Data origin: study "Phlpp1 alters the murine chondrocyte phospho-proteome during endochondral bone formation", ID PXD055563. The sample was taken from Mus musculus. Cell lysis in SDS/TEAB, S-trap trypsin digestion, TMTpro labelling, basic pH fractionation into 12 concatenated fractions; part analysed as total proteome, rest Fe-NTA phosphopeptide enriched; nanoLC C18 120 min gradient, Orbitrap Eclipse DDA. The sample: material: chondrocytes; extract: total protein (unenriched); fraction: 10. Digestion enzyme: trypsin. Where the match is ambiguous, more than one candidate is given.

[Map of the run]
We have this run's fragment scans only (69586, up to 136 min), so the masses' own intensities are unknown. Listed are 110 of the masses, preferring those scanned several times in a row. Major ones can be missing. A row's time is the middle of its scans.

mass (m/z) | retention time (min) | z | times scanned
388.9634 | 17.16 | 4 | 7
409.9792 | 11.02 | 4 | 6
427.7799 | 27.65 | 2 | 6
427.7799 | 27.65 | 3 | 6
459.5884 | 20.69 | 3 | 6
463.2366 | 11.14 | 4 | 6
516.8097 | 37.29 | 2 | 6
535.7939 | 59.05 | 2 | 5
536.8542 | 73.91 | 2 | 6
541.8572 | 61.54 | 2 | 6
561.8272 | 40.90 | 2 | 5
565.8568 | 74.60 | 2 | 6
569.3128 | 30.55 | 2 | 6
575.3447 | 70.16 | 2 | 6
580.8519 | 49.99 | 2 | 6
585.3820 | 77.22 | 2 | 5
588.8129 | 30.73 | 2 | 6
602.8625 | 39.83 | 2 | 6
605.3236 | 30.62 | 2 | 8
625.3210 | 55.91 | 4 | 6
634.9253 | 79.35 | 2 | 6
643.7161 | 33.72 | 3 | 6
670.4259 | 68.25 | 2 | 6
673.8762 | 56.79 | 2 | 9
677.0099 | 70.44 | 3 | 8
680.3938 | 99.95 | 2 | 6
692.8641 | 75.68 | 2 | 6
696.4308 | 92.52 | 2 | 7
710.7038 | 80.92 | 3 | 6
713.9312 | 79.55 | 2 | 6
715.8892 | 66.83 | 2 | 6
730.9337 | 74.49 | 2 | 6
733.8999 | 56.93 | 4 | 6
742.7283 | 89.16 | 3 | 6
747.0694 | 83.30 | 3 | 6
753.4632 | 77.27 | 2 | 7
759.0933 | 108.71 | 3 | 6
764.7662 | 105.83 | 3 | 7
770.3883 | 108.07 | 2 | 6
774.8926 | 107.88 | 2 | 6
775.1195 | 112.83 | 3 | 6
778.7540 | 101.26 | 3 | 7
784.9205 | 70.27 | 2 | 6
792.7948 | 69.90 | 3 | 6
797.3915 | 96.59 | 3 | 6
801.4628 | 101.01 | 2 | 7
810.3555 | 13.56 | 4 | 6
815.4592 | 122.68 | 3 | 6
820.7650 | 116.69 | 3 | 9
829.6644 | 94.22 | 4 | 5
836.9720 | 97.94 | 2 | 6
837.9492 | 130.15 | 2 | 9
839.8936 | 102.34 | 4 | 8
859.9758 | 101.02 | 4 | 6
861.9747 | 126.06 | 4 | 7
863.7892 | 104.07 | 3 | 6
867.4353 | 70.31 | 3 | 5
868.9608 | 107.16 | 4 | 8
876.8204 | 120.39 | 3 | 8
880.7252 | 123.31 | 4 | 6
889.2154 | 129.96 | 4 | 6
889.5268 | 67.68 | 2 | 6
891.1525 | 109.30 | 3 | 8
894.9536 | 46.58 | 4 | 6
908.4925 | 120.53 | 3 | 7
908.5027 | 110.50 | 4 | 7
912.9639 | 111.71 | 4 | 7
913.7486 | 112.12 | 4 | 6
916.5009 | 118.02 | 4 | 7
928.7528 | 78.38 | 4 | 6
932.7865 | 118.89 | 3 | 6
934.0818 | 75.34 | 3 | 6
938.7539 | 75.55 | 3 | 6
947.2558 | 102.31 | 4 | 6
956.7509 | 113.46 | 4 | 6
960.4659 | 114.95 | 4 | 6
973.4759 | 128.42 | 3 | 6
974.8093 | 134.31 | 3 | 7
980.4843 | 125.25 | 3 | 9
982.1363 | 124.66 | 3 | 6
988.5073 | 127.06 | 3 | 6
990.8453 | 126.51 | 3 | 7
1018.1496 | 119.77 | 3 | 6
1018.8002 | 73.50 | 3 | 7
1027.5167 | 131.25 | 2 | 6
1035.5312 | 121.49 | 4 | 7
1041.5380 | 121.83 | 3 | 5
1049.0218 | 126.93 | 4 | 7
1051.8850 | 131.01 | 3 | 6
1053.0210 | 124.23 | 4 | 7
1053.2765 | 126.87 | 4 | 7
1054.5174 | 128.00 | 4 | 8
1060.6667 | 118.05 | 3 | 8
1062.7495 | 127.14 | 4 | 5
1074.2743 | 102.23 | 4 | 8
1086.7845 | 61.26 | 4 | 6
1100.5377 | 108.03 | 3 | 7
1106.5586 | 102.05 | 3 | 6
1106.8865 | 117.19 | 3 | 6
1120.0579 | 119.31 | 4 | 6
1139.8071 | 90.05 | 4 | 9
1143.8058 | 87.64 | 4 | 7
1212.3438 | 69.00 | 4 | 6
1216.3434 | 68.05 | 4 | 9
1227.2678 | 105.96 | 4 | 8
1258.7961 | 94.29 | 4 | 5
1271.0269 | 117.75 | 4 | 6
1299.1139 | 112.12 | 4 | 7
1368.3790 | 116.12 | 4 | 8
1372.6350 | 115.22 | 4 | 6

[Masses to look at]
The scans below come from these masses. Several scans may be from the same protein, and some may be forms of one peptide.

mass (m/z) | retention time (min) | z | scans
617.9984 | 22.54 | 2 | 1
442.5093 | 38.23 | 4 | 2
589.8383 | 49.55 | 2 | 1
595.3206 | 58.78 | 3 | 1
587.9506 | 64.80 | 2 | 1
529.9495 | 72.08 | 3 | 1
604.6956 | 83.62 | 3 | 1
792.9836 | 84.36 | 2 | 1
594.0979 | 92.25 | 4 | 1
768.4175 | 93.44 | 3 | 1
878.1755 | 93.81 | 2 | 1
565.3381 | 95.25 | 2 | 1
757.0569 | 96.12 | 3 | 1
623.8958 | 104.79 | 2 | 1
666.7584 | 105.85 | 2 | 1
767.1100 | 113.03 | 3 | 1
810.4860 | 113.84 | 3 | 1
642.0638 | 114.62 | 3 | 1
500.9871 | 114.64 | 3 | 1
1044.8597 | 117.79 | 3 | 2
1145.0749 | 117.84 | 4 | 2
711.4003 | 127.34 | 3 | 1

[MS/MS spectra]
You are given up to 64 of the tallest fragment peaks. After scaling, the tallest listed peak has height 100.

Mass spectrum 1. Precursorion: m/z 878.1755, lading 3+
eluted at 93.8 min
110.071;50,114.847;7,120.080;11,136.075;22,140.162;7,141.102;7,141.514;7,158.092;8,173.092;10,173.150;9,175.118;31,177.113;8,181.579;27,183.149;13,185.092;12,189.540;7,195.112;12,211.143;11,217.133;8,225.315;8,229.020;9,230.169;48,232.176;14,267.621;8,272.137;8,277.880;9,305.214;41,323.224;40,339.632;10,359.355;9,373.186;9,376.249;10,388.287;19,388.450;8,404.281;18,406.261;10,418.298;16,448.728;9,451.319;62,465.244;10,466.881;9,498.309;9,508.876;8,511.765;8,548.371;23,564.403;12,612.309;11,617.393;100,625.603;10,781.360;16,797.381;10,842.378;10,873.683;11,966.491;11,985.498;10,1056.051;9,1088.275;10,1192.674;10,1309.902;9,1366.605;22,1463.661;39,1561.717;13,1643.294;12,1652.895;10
Assigned peaks: no ion series assigned
Candidate: unassigned

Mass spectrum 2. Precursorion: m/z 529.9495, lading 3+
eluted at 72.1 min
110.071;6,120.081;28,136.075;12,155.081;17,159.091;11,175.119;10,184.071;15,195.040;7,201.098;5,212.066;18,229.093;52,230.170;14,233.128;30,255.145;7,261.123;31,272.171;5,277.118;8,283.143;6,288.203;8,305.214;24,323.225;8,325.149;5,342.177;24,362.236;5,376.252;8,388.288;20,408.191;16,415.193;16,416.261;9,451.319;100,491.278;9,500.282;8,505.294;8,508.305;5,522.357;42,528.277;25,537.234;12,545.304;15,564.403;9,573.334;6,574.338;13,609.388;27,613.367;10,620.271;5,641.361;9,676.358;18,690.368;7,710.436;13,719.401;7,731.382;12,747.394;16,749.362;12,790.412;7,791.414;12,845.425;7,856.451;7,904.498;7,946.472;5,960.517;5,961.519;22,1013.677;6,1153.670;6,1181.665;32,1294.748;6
Assigned peaks: y1 = 451.32, y2 = 522.36, y3 = 609.39, y4 = 710.44, b2 = 229.09, b3 = 342.18, b6 = 749.36, b2-17 = 212.07, b3-17 = 325.15, a2 = 201.10, internal PYF = 408.19, internal PYFE = 537.23, F immonium = 120.08, Y immonium = 136.08, tag ion = 305.21
Candidate: NNIPYFETSAK(+304.21) - very high

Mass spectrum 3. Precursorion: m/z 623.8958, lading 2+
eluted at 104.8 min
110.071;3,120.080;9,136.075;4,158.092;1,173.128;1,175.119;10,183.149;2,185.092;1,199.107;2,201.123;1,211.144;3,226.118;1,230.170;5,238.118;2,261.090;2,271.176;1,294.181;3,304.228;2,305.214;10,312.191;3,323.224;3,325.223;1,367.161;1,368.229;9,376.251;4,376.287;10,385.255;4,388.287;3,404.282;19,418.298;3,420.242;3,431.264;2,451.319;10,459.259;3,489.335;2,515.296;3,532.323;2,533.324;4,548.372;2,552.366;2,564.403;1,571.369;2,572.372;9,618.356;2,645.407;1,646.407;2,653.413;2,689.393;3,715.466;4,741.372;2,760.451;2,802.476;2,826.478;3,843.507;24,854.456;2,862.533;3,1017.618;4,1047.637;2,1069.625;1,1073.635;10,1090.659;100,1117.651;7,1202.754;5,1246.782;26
Assigned peaks: y1 = 175.12, y3 = 385.26, y4 = 532.32, y5 = 645.41, y7 = 843.51, b1 = 404.28, b4 = 715.47, b5 = 862.53, y1-17 = 158.09, y2-17 = 271.18, y3-17 = 368.23, y4-17 = 515.30, y7-17 = 826.48, a1 = 376.29, precursor = 1246.78, internal PTI-18 = 294.18, internal PTI = 312.19, internal PTIF = 459.26, F immonium = 120.08, tag ion = 305.21
Candidate: (+304.21)-VPTIFPLR - very high

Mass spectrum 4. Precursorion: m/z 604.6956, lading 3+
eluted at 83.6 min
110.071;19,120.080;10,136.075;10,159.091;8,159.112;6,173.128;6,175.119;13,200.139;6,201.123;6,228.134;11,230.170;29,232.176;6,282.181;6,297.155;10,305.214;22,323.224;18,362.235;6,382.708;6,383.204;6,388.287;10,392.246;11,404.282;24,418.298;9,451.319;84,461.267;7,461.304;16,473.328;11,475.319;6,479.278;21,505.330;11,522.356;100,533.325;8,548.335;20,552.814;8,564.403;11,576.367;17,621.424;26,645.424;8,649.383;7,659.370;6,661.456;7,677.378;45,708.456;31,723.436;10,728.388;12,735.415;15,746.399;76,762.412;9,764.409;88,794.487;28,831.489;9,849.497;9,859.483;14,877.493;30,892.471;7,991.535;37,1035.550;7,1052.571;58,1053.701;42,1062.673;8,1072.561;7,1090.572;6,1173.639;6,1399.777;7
Assigned peaks: y1 = 451.32, y2 = 522.36, y3 = 621.42, y4 = 708.46, b1 = 404.28, b2 = 461.30, b3 = 548.34, b4 = 677.38, b5 = 764.41, b6 = 877.49, b7 = 991.54, y2-17 = 505.33, b4-18 = 659.37, b5-18 = 746.40, b6-18 = 859.48, b9-18 = 1173.64, a4 = 649.38, a6 = 849.50, internal SL-28 = 173.13, internal LN-28 = 200.14, internal SL = 201.12, internal LN = 228.13, tag ion = 305.21
Candidate: (+304.21)-VGSESLNLSVAK(+304.21) - very high

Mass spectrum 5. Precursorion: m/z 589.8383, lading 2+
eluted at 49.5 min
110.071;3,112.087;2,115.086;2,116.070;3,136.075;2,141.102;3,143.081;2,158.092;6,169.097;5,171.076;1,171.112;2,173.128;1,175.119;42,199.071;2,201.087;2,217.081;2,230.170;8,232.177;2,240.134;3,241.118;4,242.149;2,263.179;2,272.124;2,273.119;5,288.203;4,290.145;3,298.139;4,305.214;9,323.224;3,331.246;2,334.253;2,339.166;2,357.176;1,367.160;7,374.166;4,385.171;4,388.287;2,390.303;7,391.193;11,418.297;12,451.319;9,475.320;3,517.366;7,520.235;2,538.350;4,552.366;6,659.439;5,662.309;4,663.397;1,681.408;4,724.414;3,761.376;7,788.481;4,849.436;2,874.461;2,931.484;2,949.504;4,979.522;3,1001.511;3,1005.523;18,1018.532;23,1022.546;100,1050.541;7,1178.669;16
Assigned peaks: y1 = 175.12, y2 = 290.15, y3 = 391.19, y4 = 520.24, y6 = 662.31, y7 = 761.38, b1 = 418.30, b2 = 517.37, b4 = 659.44, b5 = 788.48, y1-17 = 158.09, y2-17 = 273.12, y3-17 = 374.17, a1 = 390.30, precursor = 1178.67, internal VAA = 242.15, internal AAE = 272.12, R-17 immonium = 112.09, tag ion = 305.21
Candidate: (+304.21)-IVAAETDR - very high

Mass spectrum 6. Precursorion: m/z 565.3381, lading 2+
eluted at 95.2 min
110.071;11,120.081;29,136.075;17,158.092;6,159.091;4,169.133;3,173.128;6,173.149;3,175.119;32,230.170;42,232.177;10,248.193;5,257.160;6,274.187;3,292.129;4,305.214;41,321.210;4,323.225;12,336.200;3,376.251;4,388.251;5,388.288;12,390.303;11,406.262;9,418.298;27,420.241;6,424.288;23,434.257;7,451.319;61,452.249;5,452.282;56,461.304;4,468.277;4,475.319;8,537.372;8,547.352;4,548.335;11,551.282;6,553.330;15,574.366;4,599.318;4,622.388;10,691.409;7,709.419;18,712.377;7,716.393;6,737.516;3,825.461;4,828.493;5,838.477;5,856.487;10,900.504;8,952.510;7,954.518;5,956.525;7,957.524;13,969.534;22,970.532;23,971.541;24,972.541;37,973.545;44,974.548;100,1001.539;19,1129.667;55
Assigned peaks: y1 = 175.12, y2 = 274.19, y6 = 712.38, b1 = 418.30, b2 = 475.32, b3 = 622.39, b4 = 709.42, b5 = 856.49, y1-17 = 158.09, y2-17 = 257.16, b4-18 = 691.41, b5-18 = 838.48, a1 = 390.30, a5 = 828.49, precursor = 1129.67, F immonium = 120.08, tag ion = 305.21
Candidate: (+304.21)-LGFSFVR - moderate; alternatively (+304.21)-IGFSFVR - very low
The I/L forms fit the peaks equally well.

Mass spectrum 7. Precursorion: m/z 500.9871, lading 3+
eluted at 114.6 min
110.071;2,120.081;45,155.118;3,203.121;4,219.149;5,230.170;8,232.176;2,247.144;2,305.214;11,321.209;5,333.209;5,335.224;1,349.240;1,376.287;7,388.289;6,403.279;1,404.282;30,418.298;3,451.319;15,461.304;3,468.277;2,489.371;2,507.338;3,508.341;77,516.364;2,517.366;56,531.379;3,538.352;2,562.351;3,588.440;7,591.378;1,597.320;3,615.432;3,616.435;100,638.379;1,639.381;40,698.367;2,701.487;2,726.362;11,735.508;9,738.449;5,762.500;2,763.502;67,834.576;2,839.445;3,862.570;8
Assigned peaks: y1 = 451.32, y2 = 508.34, y3 = 639.38, y4 = 738.45, b1 = 404.28, b2 = 517.37, b3 = 616.44, b4 = 763.50, b5 = 862.57, a1 = 376.29, a2 = 489.37, a3 = 588.44, a4 = 735.51, a5 = 834.58, internal VF-28 = 219.15, internal VF = 247.14, F immonium = 120.08, tag ion = 305.21
Candidate: (+304.21)-VLVFVMGK(+304.21) - very high

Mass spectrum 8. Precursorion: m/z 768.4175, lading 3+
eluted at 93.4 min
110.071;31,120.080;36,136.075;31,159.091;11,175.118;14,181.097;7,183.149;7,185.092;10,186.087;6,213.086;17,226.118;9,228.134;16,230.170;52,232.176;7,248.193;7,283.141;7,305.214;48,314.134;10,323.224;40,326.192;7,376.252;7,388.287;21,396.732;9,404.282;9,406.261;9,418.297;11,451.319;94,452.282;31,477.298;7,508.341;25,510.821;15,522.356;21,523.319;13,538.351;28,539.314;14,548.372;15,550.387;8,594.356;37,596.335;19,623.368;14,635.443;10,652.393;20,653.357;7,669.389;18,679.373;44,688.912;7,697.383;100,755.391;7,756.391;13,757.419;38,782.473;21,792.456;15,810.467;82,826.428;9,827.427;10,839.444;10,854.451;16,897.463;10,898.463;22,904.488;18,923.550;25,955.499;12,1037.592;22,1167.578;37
Assigned peaks: y1 = 451.32, y2 = 538.35, y3 = 652.39, y5 = 854.45, y6 = 955.50, y8 = 1167.58, b1 = 452.28, b2 = 539.31, b3 = 596.34, b4 = 697.38, b5 = 810.47, b6 = 923.55, b7 = 1037.59, b4-18 = 679.37, b5-18 = 792.46, a4 = 669.39, a5 = 782.47, internal PD-28 = 185.09, internal PD = 213.09, internal LN = 228.13, internal PDT = 314.13, F immonium = 120.08, tag ion = 305.21
Candidate: (+304.21)-FSGTILNVPDTSDNSK(+304.21) - very high

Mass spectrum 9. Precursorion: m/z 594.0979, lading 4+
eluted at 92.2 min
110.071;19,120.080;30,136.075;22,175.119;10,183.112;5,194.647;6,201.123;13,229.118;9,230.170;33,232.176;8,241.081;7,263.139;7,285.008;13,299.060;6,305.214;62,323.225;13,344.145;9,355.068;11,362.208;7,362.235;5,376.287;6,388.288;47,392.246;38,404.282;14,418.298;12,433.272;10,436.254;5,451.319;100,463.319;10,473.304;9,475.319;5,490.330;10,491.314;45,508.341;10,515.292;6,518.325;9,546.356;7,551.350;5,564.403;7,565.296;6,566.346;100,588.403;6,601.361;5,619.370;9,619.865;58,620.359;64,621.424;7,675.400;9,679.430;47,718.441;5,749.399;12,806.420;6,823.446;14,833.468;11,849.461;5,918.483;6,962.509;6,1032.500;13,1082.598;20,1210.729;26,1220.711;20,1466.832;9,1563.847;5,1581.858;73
Assigned peaks: y1 = 451.32, y2 = 566.35, y3 = 679.43, b1 = 392.25, b2 = 491.31, b3 = 620.36, b4 = 749.40, b5 = 806.42, b6^2 = 619.87, b8 = 1466.83, b9 = 1581.86, b2-18 = 473.30, b6-18 = 1220.71, b9-18 = 1563.85, a2 = 463.32, internal VE-28 = 201.12, internal VE = 229.12, internal IDD = 344.15, internal GK(+304.21) = 490.33, internal EGK(+304.21)-18 = 601.36, internal EGK(+304.21) = 619.37, internal GK(+304.21)ID = 718.44, tag ion = 305.21
Candidate: (+304.21)-SVEEGK(+304.21)IDDILDK(+304.21) - very high

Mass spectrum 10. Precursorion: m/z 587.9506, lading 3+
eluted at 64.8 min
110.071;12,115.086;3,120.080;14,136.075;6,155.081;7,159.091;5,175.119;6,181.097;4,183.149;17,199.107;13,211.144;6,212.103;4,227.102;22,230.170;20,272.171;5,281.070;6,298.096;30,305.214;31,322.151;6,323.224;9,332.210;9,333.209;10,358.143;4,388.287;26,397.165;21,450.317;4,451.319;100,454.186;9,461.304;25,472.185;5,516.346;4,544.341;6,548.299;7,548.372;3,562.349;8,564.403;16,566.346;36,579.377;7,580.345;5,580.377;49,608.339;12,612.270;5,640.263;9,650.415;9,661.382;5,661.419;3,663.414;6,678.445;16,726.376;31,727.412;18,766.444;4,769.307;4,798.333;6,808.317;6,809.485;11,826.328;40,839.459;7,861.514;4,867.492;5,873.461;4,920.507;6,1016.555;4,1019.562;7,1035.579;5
Assigned peaks: y1 = 451.32, y2 = 566.35, y3 = 726.38, y4 = 839.46, b2 = 298.10, b3 = 397.17, b4 = 454.19, b5 = 640.26, b6 = 769.31, b7 = 826.33, b7-18 = 808.32, a5 = 612.27, a7 = 798.33, H immonium = 110.07, W immonium = 159.09, tag ion = 305.21
Candidate: C(+57.02)HVGWEGPLC(+57.02)DK(+304.21) - very high

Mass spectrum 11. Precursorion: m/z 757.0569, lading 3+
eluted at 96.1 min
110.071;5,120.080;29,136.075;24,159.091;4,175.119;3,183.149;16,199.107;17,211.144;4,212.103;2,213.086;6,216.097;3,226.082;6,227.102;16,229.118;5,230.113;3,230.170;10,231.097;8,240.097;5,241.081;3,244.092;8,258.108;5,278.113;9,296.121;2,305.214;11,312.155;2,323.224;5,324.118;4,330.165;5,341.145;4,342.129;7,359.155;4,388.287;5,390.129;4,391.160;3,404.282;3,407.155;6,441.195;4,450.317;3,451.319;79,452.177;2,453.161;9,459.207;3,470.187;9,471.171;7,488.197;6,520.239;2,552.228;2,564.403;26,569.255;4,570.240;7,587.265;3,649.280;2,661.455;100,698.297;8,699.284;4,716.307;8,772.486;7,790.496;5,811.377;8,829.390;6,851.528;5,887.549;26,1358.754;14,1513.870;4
Assigned peaks: y1 = 451.32, y2 = 564.40, y3 = 661.46, y4 = 790.50, y5 = 887.55, b2 = 258.11, b3 = 359.16, b4 = 488.20, b5 = 587.27, b6 = 716.31, b7 = 829.39, y4-18 = 772.49, b2-18 = 240.10, b2-17 = 241.08, b3-18 = 341.15, b3-17 = 342.13, b4-18 = 470.19, b4-17 = 471.17, b5-18 = 569.26, b5-17 = 570.24, b6-18 = 698.30, b6-17 = 699.28, b7-18 = 811.38, a2 = 230.11, internal PI-28 = 183.15, internal PE-28 = 199.11, internal PI = 211.14, internal ET-18 = 213.09, internal NE-28 = 216.10, internal NE-18 = 226.08, internal PE = 227.10, internal EV = 229.12, internal ET = 231.10, internal NE = 244.09, internal YN = 278.11, internal TEV-18 = 312.16, internal TEV = 330.17, internal NEF = 391.16, internal YNE = 407.16, internal ETEV = 459.21, internal ELYN = 520.24, F immonium = 120.08, Y immonium = 136.08, tag ion = 305.21
Candidate: QETEVELYNEFPEPIK(+304.21) - very high

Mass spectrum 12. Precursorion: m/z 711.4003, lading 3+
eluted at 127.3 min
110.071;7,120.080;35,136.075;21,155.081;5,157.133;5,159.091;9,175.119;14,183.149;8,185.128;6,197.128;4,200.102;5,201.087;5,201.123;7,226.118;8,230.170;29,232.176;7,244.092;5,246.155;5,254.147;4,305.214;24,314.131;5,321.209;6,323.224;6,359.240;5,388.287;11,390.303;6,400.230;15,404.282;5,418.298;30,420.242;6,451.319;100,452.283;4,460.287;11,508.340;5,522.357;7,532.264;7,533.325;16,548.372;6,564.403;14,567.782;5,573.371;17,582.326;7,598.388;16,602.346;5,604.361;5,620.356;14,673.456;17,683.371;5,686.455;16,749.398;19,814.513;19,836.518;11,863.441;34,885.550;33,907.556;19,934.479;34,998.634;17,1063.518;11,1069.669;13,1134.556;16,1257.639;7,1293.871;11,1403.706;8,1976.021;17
Assigned peaks: y1 = 175.12, y2 = 246.16, y3 = 359.24, y4 = 460.29, y5 = 573.37, y6 = 686.46, y7 = 814.51, y8 = 885.55, y9 = 998.63, y10 = 1069.67, b1 = 418.30, b2 = 533.33, b3 = 620.36, b4 = 749.40, b5 = 863.44, b6 = 934.48, b7 = 1063.52, b8 = 1134.56, b3-18 = 602.35, a1 = 390.30, tag ion = 305.21
Candidate: (+304.21)-IN(+0.98)SENAEALAQLLTLAR - very high

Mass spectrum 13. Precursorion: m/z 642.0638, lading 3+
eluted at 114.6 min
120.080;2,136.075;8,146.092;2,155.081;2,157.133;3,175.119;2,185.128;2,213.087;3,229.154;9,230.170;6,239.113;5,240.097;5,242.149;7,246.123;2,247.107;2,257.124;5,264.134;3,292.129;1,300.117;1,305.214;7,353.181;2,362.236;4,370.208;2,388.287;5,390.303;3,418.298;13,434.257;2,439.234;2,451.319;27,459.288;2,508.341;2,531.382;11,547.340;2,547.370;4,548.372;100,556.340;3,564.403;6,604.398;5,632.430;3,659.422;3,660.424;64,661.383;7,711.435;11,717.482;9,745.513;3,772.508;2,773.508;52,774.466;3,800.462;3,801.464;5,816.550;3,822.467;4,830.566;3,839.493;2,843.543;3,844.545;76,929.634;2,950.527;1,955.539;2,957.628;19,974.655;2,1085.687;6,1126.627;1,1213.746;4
Assigned peaks: y1 = 451.32, y2 = 548.37, y3 = 711.44, y4 = 839.49, b1 = 418.30, b2 = 531.38, b3 = 660.42, b4 = 773.51, b5 = 844.55, b6 = 957.63, b7 = 1085.69, b8 = 1213.75, y4-17 = 822.47, y5-17 = 950.53, a1 = 390.30, a3 = 632.43, a4 = 745.51, a5 = 816.55, a6 = 929.63, internal LA-28 = 157.13, internal LA = 185.13, internal LQ = 242.15, internal QQ = 257.12, internal QY-28 = 264.13, internal QY = 292.13, internal LQQ = 370.21, Y immonium = 136.08, tag ion = 305.21
Candidate: (+304.21)-LLELALQQYPK(+304.21) - very high

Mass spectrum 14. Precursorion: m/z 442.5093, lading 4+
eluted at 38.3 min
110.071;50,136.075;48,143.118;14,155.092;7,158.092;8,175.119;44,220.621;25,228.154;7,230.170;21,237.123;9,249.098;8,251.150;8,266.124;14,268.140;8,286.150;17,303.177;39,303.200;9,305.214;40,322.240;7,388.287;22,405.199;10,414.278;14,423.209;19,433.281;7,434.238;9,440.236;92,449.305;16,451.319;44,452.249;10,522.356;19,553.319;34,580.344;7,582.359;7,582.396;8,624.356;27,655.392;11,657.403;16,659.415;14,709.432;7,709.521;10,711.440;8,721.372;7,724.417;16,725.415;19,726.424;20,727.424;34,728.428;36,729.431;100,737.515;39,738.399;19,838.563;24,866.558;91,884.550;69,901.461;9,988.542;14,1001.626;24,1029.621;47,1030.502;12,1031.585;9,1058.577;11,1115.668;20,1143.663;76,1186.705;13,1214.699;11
Assigned peaks: y1 = 175.12, y2 = 303.18, y3 = 440.24, y3^2 = 220.62, y4 = 553.32, y5 = 624.36, y6 = 738.40, y7 = 901.46, y8 = 1030.50, b1 = 737.52, b2 = 866.56, b3 = 1029.62, b4 = 1143.66, b5 = 1214.70, y1-17 = 158.09, y2-17 = 286.15, y3-17 = 423.21, y6-17 = 721.37, b6-18^2 = 655.39, b7-17^2 = 724.42, a1 = 709.52, a2 = 838.56, a3 = 1001.63, a4 = 1115.67, a5 = 1186.71, internal LH = 251.15, internal HQ = 266.12, H immonium = 110.07, Y immonium = 136.08, tag ion = 305.21
Candidate: (+304.21)-K(+304.21)EYNALHQR - very high

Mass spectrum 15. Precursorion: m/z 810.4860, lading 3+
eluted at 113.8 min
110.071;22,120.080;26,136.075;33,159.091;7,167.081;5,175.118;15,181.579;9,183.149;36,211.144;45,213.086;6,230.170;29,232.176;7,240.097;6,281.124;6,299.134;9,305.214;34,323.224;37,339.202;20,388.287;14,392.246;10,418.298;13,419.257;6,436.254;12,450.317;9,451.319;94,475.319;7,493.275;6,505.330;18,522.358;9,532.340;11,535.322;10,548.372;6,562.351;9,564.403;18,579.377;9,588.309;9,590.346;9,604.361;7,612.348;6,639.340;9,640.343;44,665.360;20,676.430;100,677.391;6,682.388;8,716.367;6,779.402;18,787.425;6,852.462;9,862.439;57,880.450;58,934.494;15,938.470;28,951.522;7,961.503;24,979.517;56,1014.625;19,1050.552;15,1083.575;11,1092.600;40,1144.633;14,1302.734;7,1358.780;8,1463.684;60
Assigned peaks: y1 = 451.32, y2 = 579.38, y3 = 676.43, y6 = 1014.63, b1 = 392.25, b2 = 505.33, b3 = 665.36, b4 = 779.40, b5 = 880.45, b6 = 979.52, b7 = 1092.60, b9 = 1302.73, y2-17 = 562.35, b5-18 = 862.44, b6-18 = 961.50, a6 = 951.52, internal IP-28 = 183.15, internal IP = 211.14, internal PLQ = 339.20, internal PLQP = 436.25, tag ion = 305.21
Candidate: (+304.21)-SLC(+57.02)NTVIPIIPLQPQK(+304.21) - very high

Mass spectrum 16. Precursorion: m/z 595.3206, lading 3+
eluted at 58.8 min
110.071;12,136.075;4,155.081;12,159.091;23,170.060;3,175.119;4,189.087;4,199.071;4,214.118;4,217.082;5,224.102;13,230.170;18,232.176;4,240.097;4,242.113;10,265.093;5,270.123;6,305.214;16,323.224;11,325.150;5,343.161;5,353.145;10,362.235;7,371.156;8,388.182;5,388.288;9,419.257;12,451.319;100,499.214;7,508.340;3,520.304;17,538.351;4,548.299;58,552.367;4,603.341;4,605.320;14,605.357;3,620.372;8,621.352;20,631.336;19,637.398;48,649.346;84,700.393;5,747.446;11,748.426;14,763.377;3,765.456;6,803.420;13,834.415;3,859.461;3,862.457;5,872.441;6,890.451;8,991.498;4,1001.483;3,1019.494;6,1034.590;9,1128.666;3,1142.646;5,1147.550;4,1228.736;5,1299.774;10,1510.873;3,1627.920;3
Assigned peaks: y1 = 451.32, y2 = 637.40, y3 = 765.46, b1 = 362.24, b2 = 419.26, b3 = 548.30, b4 = 649.35, b6 = 803.42, b7 = 890.45, b8 = 1019.49, b9 = 1147.55, y2-17 = 620.37, y3-18 = 747.45, y3-17 = 748.43, b4-18 = 631.34, b7-18 = 872.44, b8-18 = 1001.48, a3 = 520.30, a4 = 621.35, a7 = 862.46, a8 = 991.50, internal PG = 155.08, internal SE-28 = 189.09, internal SE-18 = 199.07, internal SE = 217.08, internal PGS-18 = 224.10, internal PGS = 242.11, internal TPGS = 343.16, internal PGSE = 371.16, internal PGSEQ = 499.21, W immonium = 159.09, tag ion = 305.21
Candidate: (+304.21)-GGETPGSEQWK(+304.21) - very high

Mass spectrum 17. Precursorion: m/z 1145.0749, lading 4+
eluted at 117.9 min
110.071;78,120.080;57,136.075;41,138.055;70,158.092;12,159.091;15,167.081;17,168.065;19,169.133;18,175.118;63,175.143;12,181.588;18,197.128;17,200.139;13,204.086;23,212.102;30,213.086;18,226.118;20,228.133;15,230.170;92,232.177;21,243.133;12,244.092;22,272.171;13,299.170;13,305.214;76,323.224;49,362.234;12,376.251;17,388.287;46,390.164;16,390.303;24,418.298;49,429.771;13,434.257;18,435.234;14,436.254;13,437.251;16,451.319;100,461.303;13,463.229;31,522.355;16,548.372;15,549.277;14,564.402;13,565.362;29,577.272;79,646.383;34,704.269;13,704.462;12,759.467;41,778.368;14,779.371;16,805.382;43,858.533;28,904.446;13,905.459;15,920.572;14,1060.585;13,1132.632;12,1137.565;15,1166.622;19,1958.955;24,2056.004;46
Assigned peaks: y1 = 175.12, y3 = 437.25, y6 = 778.37, y14 = 1958.96, y15 = 2056.00, b1 = 362.23, b2 = 461.30, b4 = 646.38, b5 = 759.47, b6 = 858.53, b8 = 1060.59, y1-17 = 158.09, internal NAL = 299.17, internal PPC(+57.02)YAD = 704.27, Y immonium = 136.08, tag ion = 305.21
Candidate: (+304.21)-GVNALVSDAMQDDLQDGVLYLPPC(+57.02)YADAAK(+304.21)PEDVYR - high

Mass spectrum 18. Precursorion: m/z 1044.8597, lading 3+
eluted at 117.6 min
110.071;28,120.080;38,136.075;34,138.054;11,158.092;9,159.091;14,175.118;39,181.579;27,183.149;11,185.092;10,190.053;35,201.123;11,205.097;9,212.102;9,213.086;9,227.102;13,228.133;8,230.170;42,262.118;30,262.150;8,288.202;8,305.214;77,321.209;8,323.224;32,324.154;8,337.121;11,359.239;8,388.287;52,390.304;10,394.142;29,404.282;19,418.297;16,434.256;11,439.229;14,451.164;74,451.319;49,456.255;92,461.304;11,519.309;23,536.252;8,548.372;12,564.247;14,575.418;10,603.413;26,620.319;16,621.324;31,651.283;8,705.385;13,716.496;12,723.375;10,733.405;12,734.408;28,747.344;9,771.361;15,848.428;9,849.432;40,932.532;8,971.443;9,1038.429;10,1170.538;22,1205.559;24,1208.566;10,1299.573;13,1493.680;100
Assigned peaks: y1 = 175.12, y2 = 262.15, y4 = 456.26, y7 = 771.36, y9 = 971.44, y12 = 1170.54, y13 = 1299.57, y15 = 1493.68, y15^2 = 747.34, b1 = 190.05, b2 = 337.12, b3 = 394.14, b4 = 451.16, b5 = 564.25, b6 = 651.28, y1-17 = 158.09, y4-17 = 439.23, a5 = 536.25, internal GGL = 228.13, internal FGG = 262.12, internal PPE = 324.15, internal GLK(+304.21) = 603.41, internal LGLK(+304.21) = 716.50, F immonium = 120.08, W immonium = 159.09, tag ion = 305.21
Candidate: (+42.01)-M(+15.99)FGGLSSWLGLK(+304.21)PPEGAAAEGEEPPSR - very high

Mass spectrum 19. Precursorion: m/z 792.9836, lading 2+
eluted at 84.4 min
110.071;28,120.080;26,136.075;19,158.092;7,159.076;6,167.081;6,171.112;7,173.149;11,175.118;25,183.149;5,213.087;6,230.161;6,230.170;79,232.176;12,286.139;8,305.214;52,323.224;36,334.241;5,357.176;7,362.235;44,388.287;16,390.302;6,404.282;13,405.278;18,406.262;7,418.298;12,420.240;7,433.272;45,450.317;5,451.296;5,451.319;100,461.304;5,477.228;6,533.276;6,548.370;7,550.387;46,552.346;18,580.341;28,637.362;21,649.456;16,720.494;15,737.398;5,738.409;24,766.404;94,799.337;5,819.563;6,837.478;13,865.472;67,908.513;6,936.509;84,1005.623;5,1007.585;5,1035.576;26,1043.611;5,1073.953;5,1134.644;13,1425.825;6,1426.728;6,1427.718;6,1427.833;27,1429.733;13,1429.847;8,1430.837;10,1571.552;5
Assigned peaks: y1 = 451.32, y2 = 550.39, y3 = 649.46, y4 = 720.49, y5 = 819.56, y7 = 1005.62, b1 = 362.24, b2 = 433.27, b3 = 580.34, b4 = 637.36, b5 = 766.40, b6 = 865.47, b7 = 936.51, b8 = 1035.58, b9 = 1134.64, a1 = 334.24, a2 = 405.28, a3 = 552.35, a5 = 738.41, a6 = 837.48, a7 = 908.51, a8 = 1007.59, internal VA = 171.11, internal GEV = 286.14, internal GEVA = 357.18, F immonium = 120.08, tag ion = 305.21
Candidate: (+304.21)-GAFGEVAVVK(+304.21) - very high

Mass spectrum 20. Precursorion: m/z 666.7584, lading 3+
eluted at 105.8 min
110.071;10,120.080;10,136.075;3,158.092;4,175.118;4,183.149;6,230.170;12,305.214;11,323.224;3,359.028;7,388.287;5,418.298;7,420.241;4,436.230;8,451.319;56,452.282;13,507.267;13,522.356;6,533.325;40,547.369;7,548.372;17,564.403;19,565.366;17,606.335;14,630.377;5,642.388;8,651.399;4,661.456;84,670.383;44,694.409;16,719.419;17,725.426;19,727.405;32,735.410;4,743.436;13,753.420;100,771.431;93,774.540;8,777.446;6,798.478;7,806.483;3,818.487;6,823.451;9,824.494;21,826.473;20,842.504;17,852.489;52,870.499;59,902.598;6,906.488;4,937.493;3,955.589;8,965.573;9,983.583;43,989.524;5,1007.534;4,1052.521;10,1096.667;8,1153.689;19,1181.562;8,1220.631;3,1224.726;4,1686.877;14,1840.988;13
Assigned peaks: y1 = 451.32, y2 = 564.40, y3 = 661.46, y4 = 774.54, y6 = 902.60, b1 = 418.30, b2 = 533.33, b3 = 670.38, b4 = 771.43, b5 = 870.50, b6 = 983.58, b7 = 1096.67, b8 = 1153.69, b9 = 1224.73, b4-18 = 753.42, b5-18 = 852.49, b6-18 = 965.57, a3 = 642.39, a4 = 743.44, a5 = 842.50, a6 = 955.59, H immonium = 110.07, tag ion = 305.21
Candidate: (+304.21)-IDHTVLLGALPLK(+304.21) - very high

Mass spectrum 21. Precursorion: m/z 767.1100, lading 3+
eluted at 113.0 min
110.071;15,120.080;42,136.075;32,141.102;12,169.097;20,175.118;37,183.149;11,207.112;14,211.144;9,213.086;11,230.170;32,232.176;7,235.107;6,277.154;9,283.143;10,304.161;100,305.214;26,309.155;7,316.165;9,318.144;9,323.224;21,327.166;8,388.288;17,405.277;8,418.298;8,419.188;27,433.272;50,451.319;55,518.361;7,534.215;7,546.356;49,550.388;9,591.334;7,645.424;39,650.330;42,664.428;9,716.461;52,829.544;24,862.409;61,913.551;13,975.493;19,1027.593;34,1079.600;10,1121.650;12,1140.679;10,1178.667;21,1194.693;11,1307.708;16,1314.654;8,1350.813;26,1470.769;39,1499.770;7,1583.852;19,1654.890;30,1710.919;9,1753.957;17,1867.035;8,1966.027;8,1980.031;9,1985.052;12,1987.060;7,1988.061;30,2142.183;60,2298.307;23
Assigned peaks: y1 = 175.12, y2 = 304.16, y3 = 419.19, y4 = 534.22, y6 = 1079.60, y7 = 1178.67, y8 = 1307.71, y9 = 1470.77, y10 = 1583.85, y11 = 1654.89, y12 = 1753.96, y13 = 1867.04, b1 = 433.27, b2 = 546.36, b3 = 645.42, b4 = 716.46, b5 = 829.54, b7 = 1121.65, a1 = 405.28, a2 = 518.36, internal IY = 277.15, Y immonium = 136.08, tag ion = 305.21
Candidate: (+304.21)-QLVAIYEVLK(+304.21)DDER - very high

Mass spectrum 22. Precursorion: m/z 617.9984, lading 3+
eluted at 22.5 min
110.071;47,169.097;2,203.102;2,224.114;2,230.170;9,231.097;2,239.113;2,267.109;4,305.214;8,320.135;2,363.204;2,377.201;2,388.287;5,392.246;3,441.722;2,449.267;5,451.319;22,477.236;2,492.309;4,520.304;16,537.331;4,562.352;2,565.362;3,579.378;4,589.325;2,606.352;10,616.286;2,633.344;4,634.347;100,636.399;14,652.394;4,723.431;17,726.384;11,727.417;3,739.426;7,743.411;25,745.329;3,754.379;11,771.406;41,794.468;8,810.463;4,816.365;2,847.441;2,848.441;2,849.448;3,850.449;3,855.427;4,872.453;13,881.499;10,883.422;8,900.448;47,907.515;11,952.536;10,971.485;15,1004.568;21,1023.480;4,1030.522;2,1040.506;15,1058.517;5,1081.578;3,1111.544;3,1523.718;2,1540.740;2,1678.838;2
Assigned peaks: y1 = 451.32, y2 = 579.38, y3 = 636.40, y4 = 723.43, y5 = 794.47, y6 = 881.50, y7 = 952.54, y8 = 1081.58, b1 = 392.25, b2 = 449.27, b3 = 520.30, b4 = 634.35, b5 = 771.41, b6 = 900.45, b7 = 971.49, b8 = 1058.52, y2-17 = 562.35, b5-17 = 754.38, b5-18^2 = 377.20, b6-17 = 883.42, b6-18^2 = 441.72, b7-18^2 = 477.24, b8-18 = 1040.51, b9-18 = 1111.54, a3 = 492.31, a4 = 606.35, a5 = 743.41, a6 = 872.45, a8 = 1030.52, internal HE-28 = 239.11, internal HE = 267.11, H immonium = 110.07, tag ion = 305.21
Candidate: (+304.21)-SGANHEASASGQK(+304.21) - very high

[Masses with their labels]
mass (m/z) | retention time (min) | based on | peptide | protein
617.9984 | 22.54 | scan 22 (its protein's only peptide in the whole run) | (+304.21)-SGANHEASASGQK(+304.21) | Slc39a1 (rests on one peptide)
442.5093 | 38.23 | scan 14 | (+304.21)-K(+304.21)EYNALHQR | Spag9 (or a close relative)
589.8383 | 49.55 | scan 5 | (+304.21)-IVAAETDR | Polr1e
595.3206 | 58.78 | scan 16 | (+304.21)-GGETPGSEQWK(+304.21) | Spag9
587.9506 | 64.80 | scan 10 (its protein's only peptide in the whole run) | C(+57.02)HVGWEGPLC(+57.02)DK(+304.21) | Dlk1 (rests on one peptide)
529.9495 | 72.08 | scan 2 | NNIPYFETSAK(+304.21) | Rab7a
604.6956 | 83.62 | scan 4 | (+304.21)-VGSESLNLSVAK(+304.21) | Polr1e
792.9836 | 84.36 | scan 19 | (+304.21)-GAFGEVAVVK(+304.21) | Cdc42bpb (or a close relative)
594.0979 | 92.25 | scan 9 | (+304.21)-SVEEGK(+304.21)IDDILDK(+304.21) | Syap1
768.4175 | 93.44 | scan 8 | (+304.21)-FSGTILNVPDTSDNSK(+304.21) | Cdc42bpb
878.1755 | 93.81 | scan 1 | unlabelled | -
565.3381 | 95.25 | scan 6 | (+304.21)-LGFSFVR (I or L uncertain) | Spag9 (or a close relative)
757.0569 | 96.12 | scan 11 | QETEVELYNEFPEPIK(+304.21) | Rab7a
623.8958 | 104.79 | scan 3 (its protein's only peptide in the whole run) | (+304.21)-VPTIFPLR | Thap11 (rests on one peptide)
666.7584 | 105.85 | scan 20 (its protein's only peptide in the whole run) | (+304.21)-IDHTVLLGALPLK(+304.21) | Ptpmt1 (rests on one peptide)
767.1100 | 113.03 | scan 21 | (+304.21)-QLVAIYEVLK(+304.21)DDER | Dnajc1
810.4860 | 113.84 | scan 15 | (+304.21)-SLC(+57.02)NTVIPIIPLQPQK(+304.21) | Ubr1
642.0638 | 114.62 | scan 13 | (+304.21)-LLELALQQYPK(+304.21) | Dnajc1
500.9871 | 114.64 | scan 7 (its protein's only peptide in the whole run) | (+304.21)-VLVFVMGK(+304.21) | Pfn2 (rests on one peptide)
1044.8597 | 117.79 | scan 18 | (+42.01)-M(+15.99)FGGLSSWLGLK(+304.21)PPEGAAAEGEEPPSR | Syap1
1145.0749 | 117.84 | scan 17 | (+304.21)-GVNALVSDAMQDDLQDGVLYLPPC(+57.02)YADAAK(+304.21)PEDVYR | Polr1e
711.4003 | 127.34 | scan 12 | (+304.21)-IN(+0.98)SENAEALAQLLTLAR | Ubr1

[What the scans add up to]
- Scans 2 and 11: 2 peptides of Ras-related protein Rab-7a (Rab7a, P51150). These scans cover residues 147-157 and 176-191 of its 207 residues.
- Scans 4, 5 and 17: 3 peptides of DNA-directed RNA polymerase I subunit RPA49 (Polr1e, Q8K202). These scans cover residues 74-81, 222-233 and 243-278 of its 482 residues.
- Scans 6, 14 and 16: 3 peptides of C-Jun-amino-terminal kinase-interacting protein 4 (Spag9, Q58A65). These scans cover residues 154-162, 223-233 and 1141-1147 of its 1321 residues. 2 of the peptides could also come from a close relative.
- Scans 8 and 19: 2 peptides of Serine/threonine-protein kinase MRCK beta (Cdc42bpb, Q7TT50). These scans cover residues 85-94 and 1531-1546 of its 1713 residues. 1 of the peptides could also come from a close relative.
- Scans 9 and 18: 2 peptides of Synapse-associated protein 1 (Syap1, Q9D5V6). These scans cover residues 1-27 and 100-112 of its 365 residues.
- Scans 12 and 15: 2 peptides of E3 ubiquitin-protein ligase UBR1 (Ubr1, O70481). These scans cover residues 1205-1237 of its 1757 residues.
- Scans 13 and 21: 2 peptides of DnaJ homolog subfamily C member 1 (Dnajc1, Q61712). These scans cover residues 104-117 and 502-512 of its 552 residues.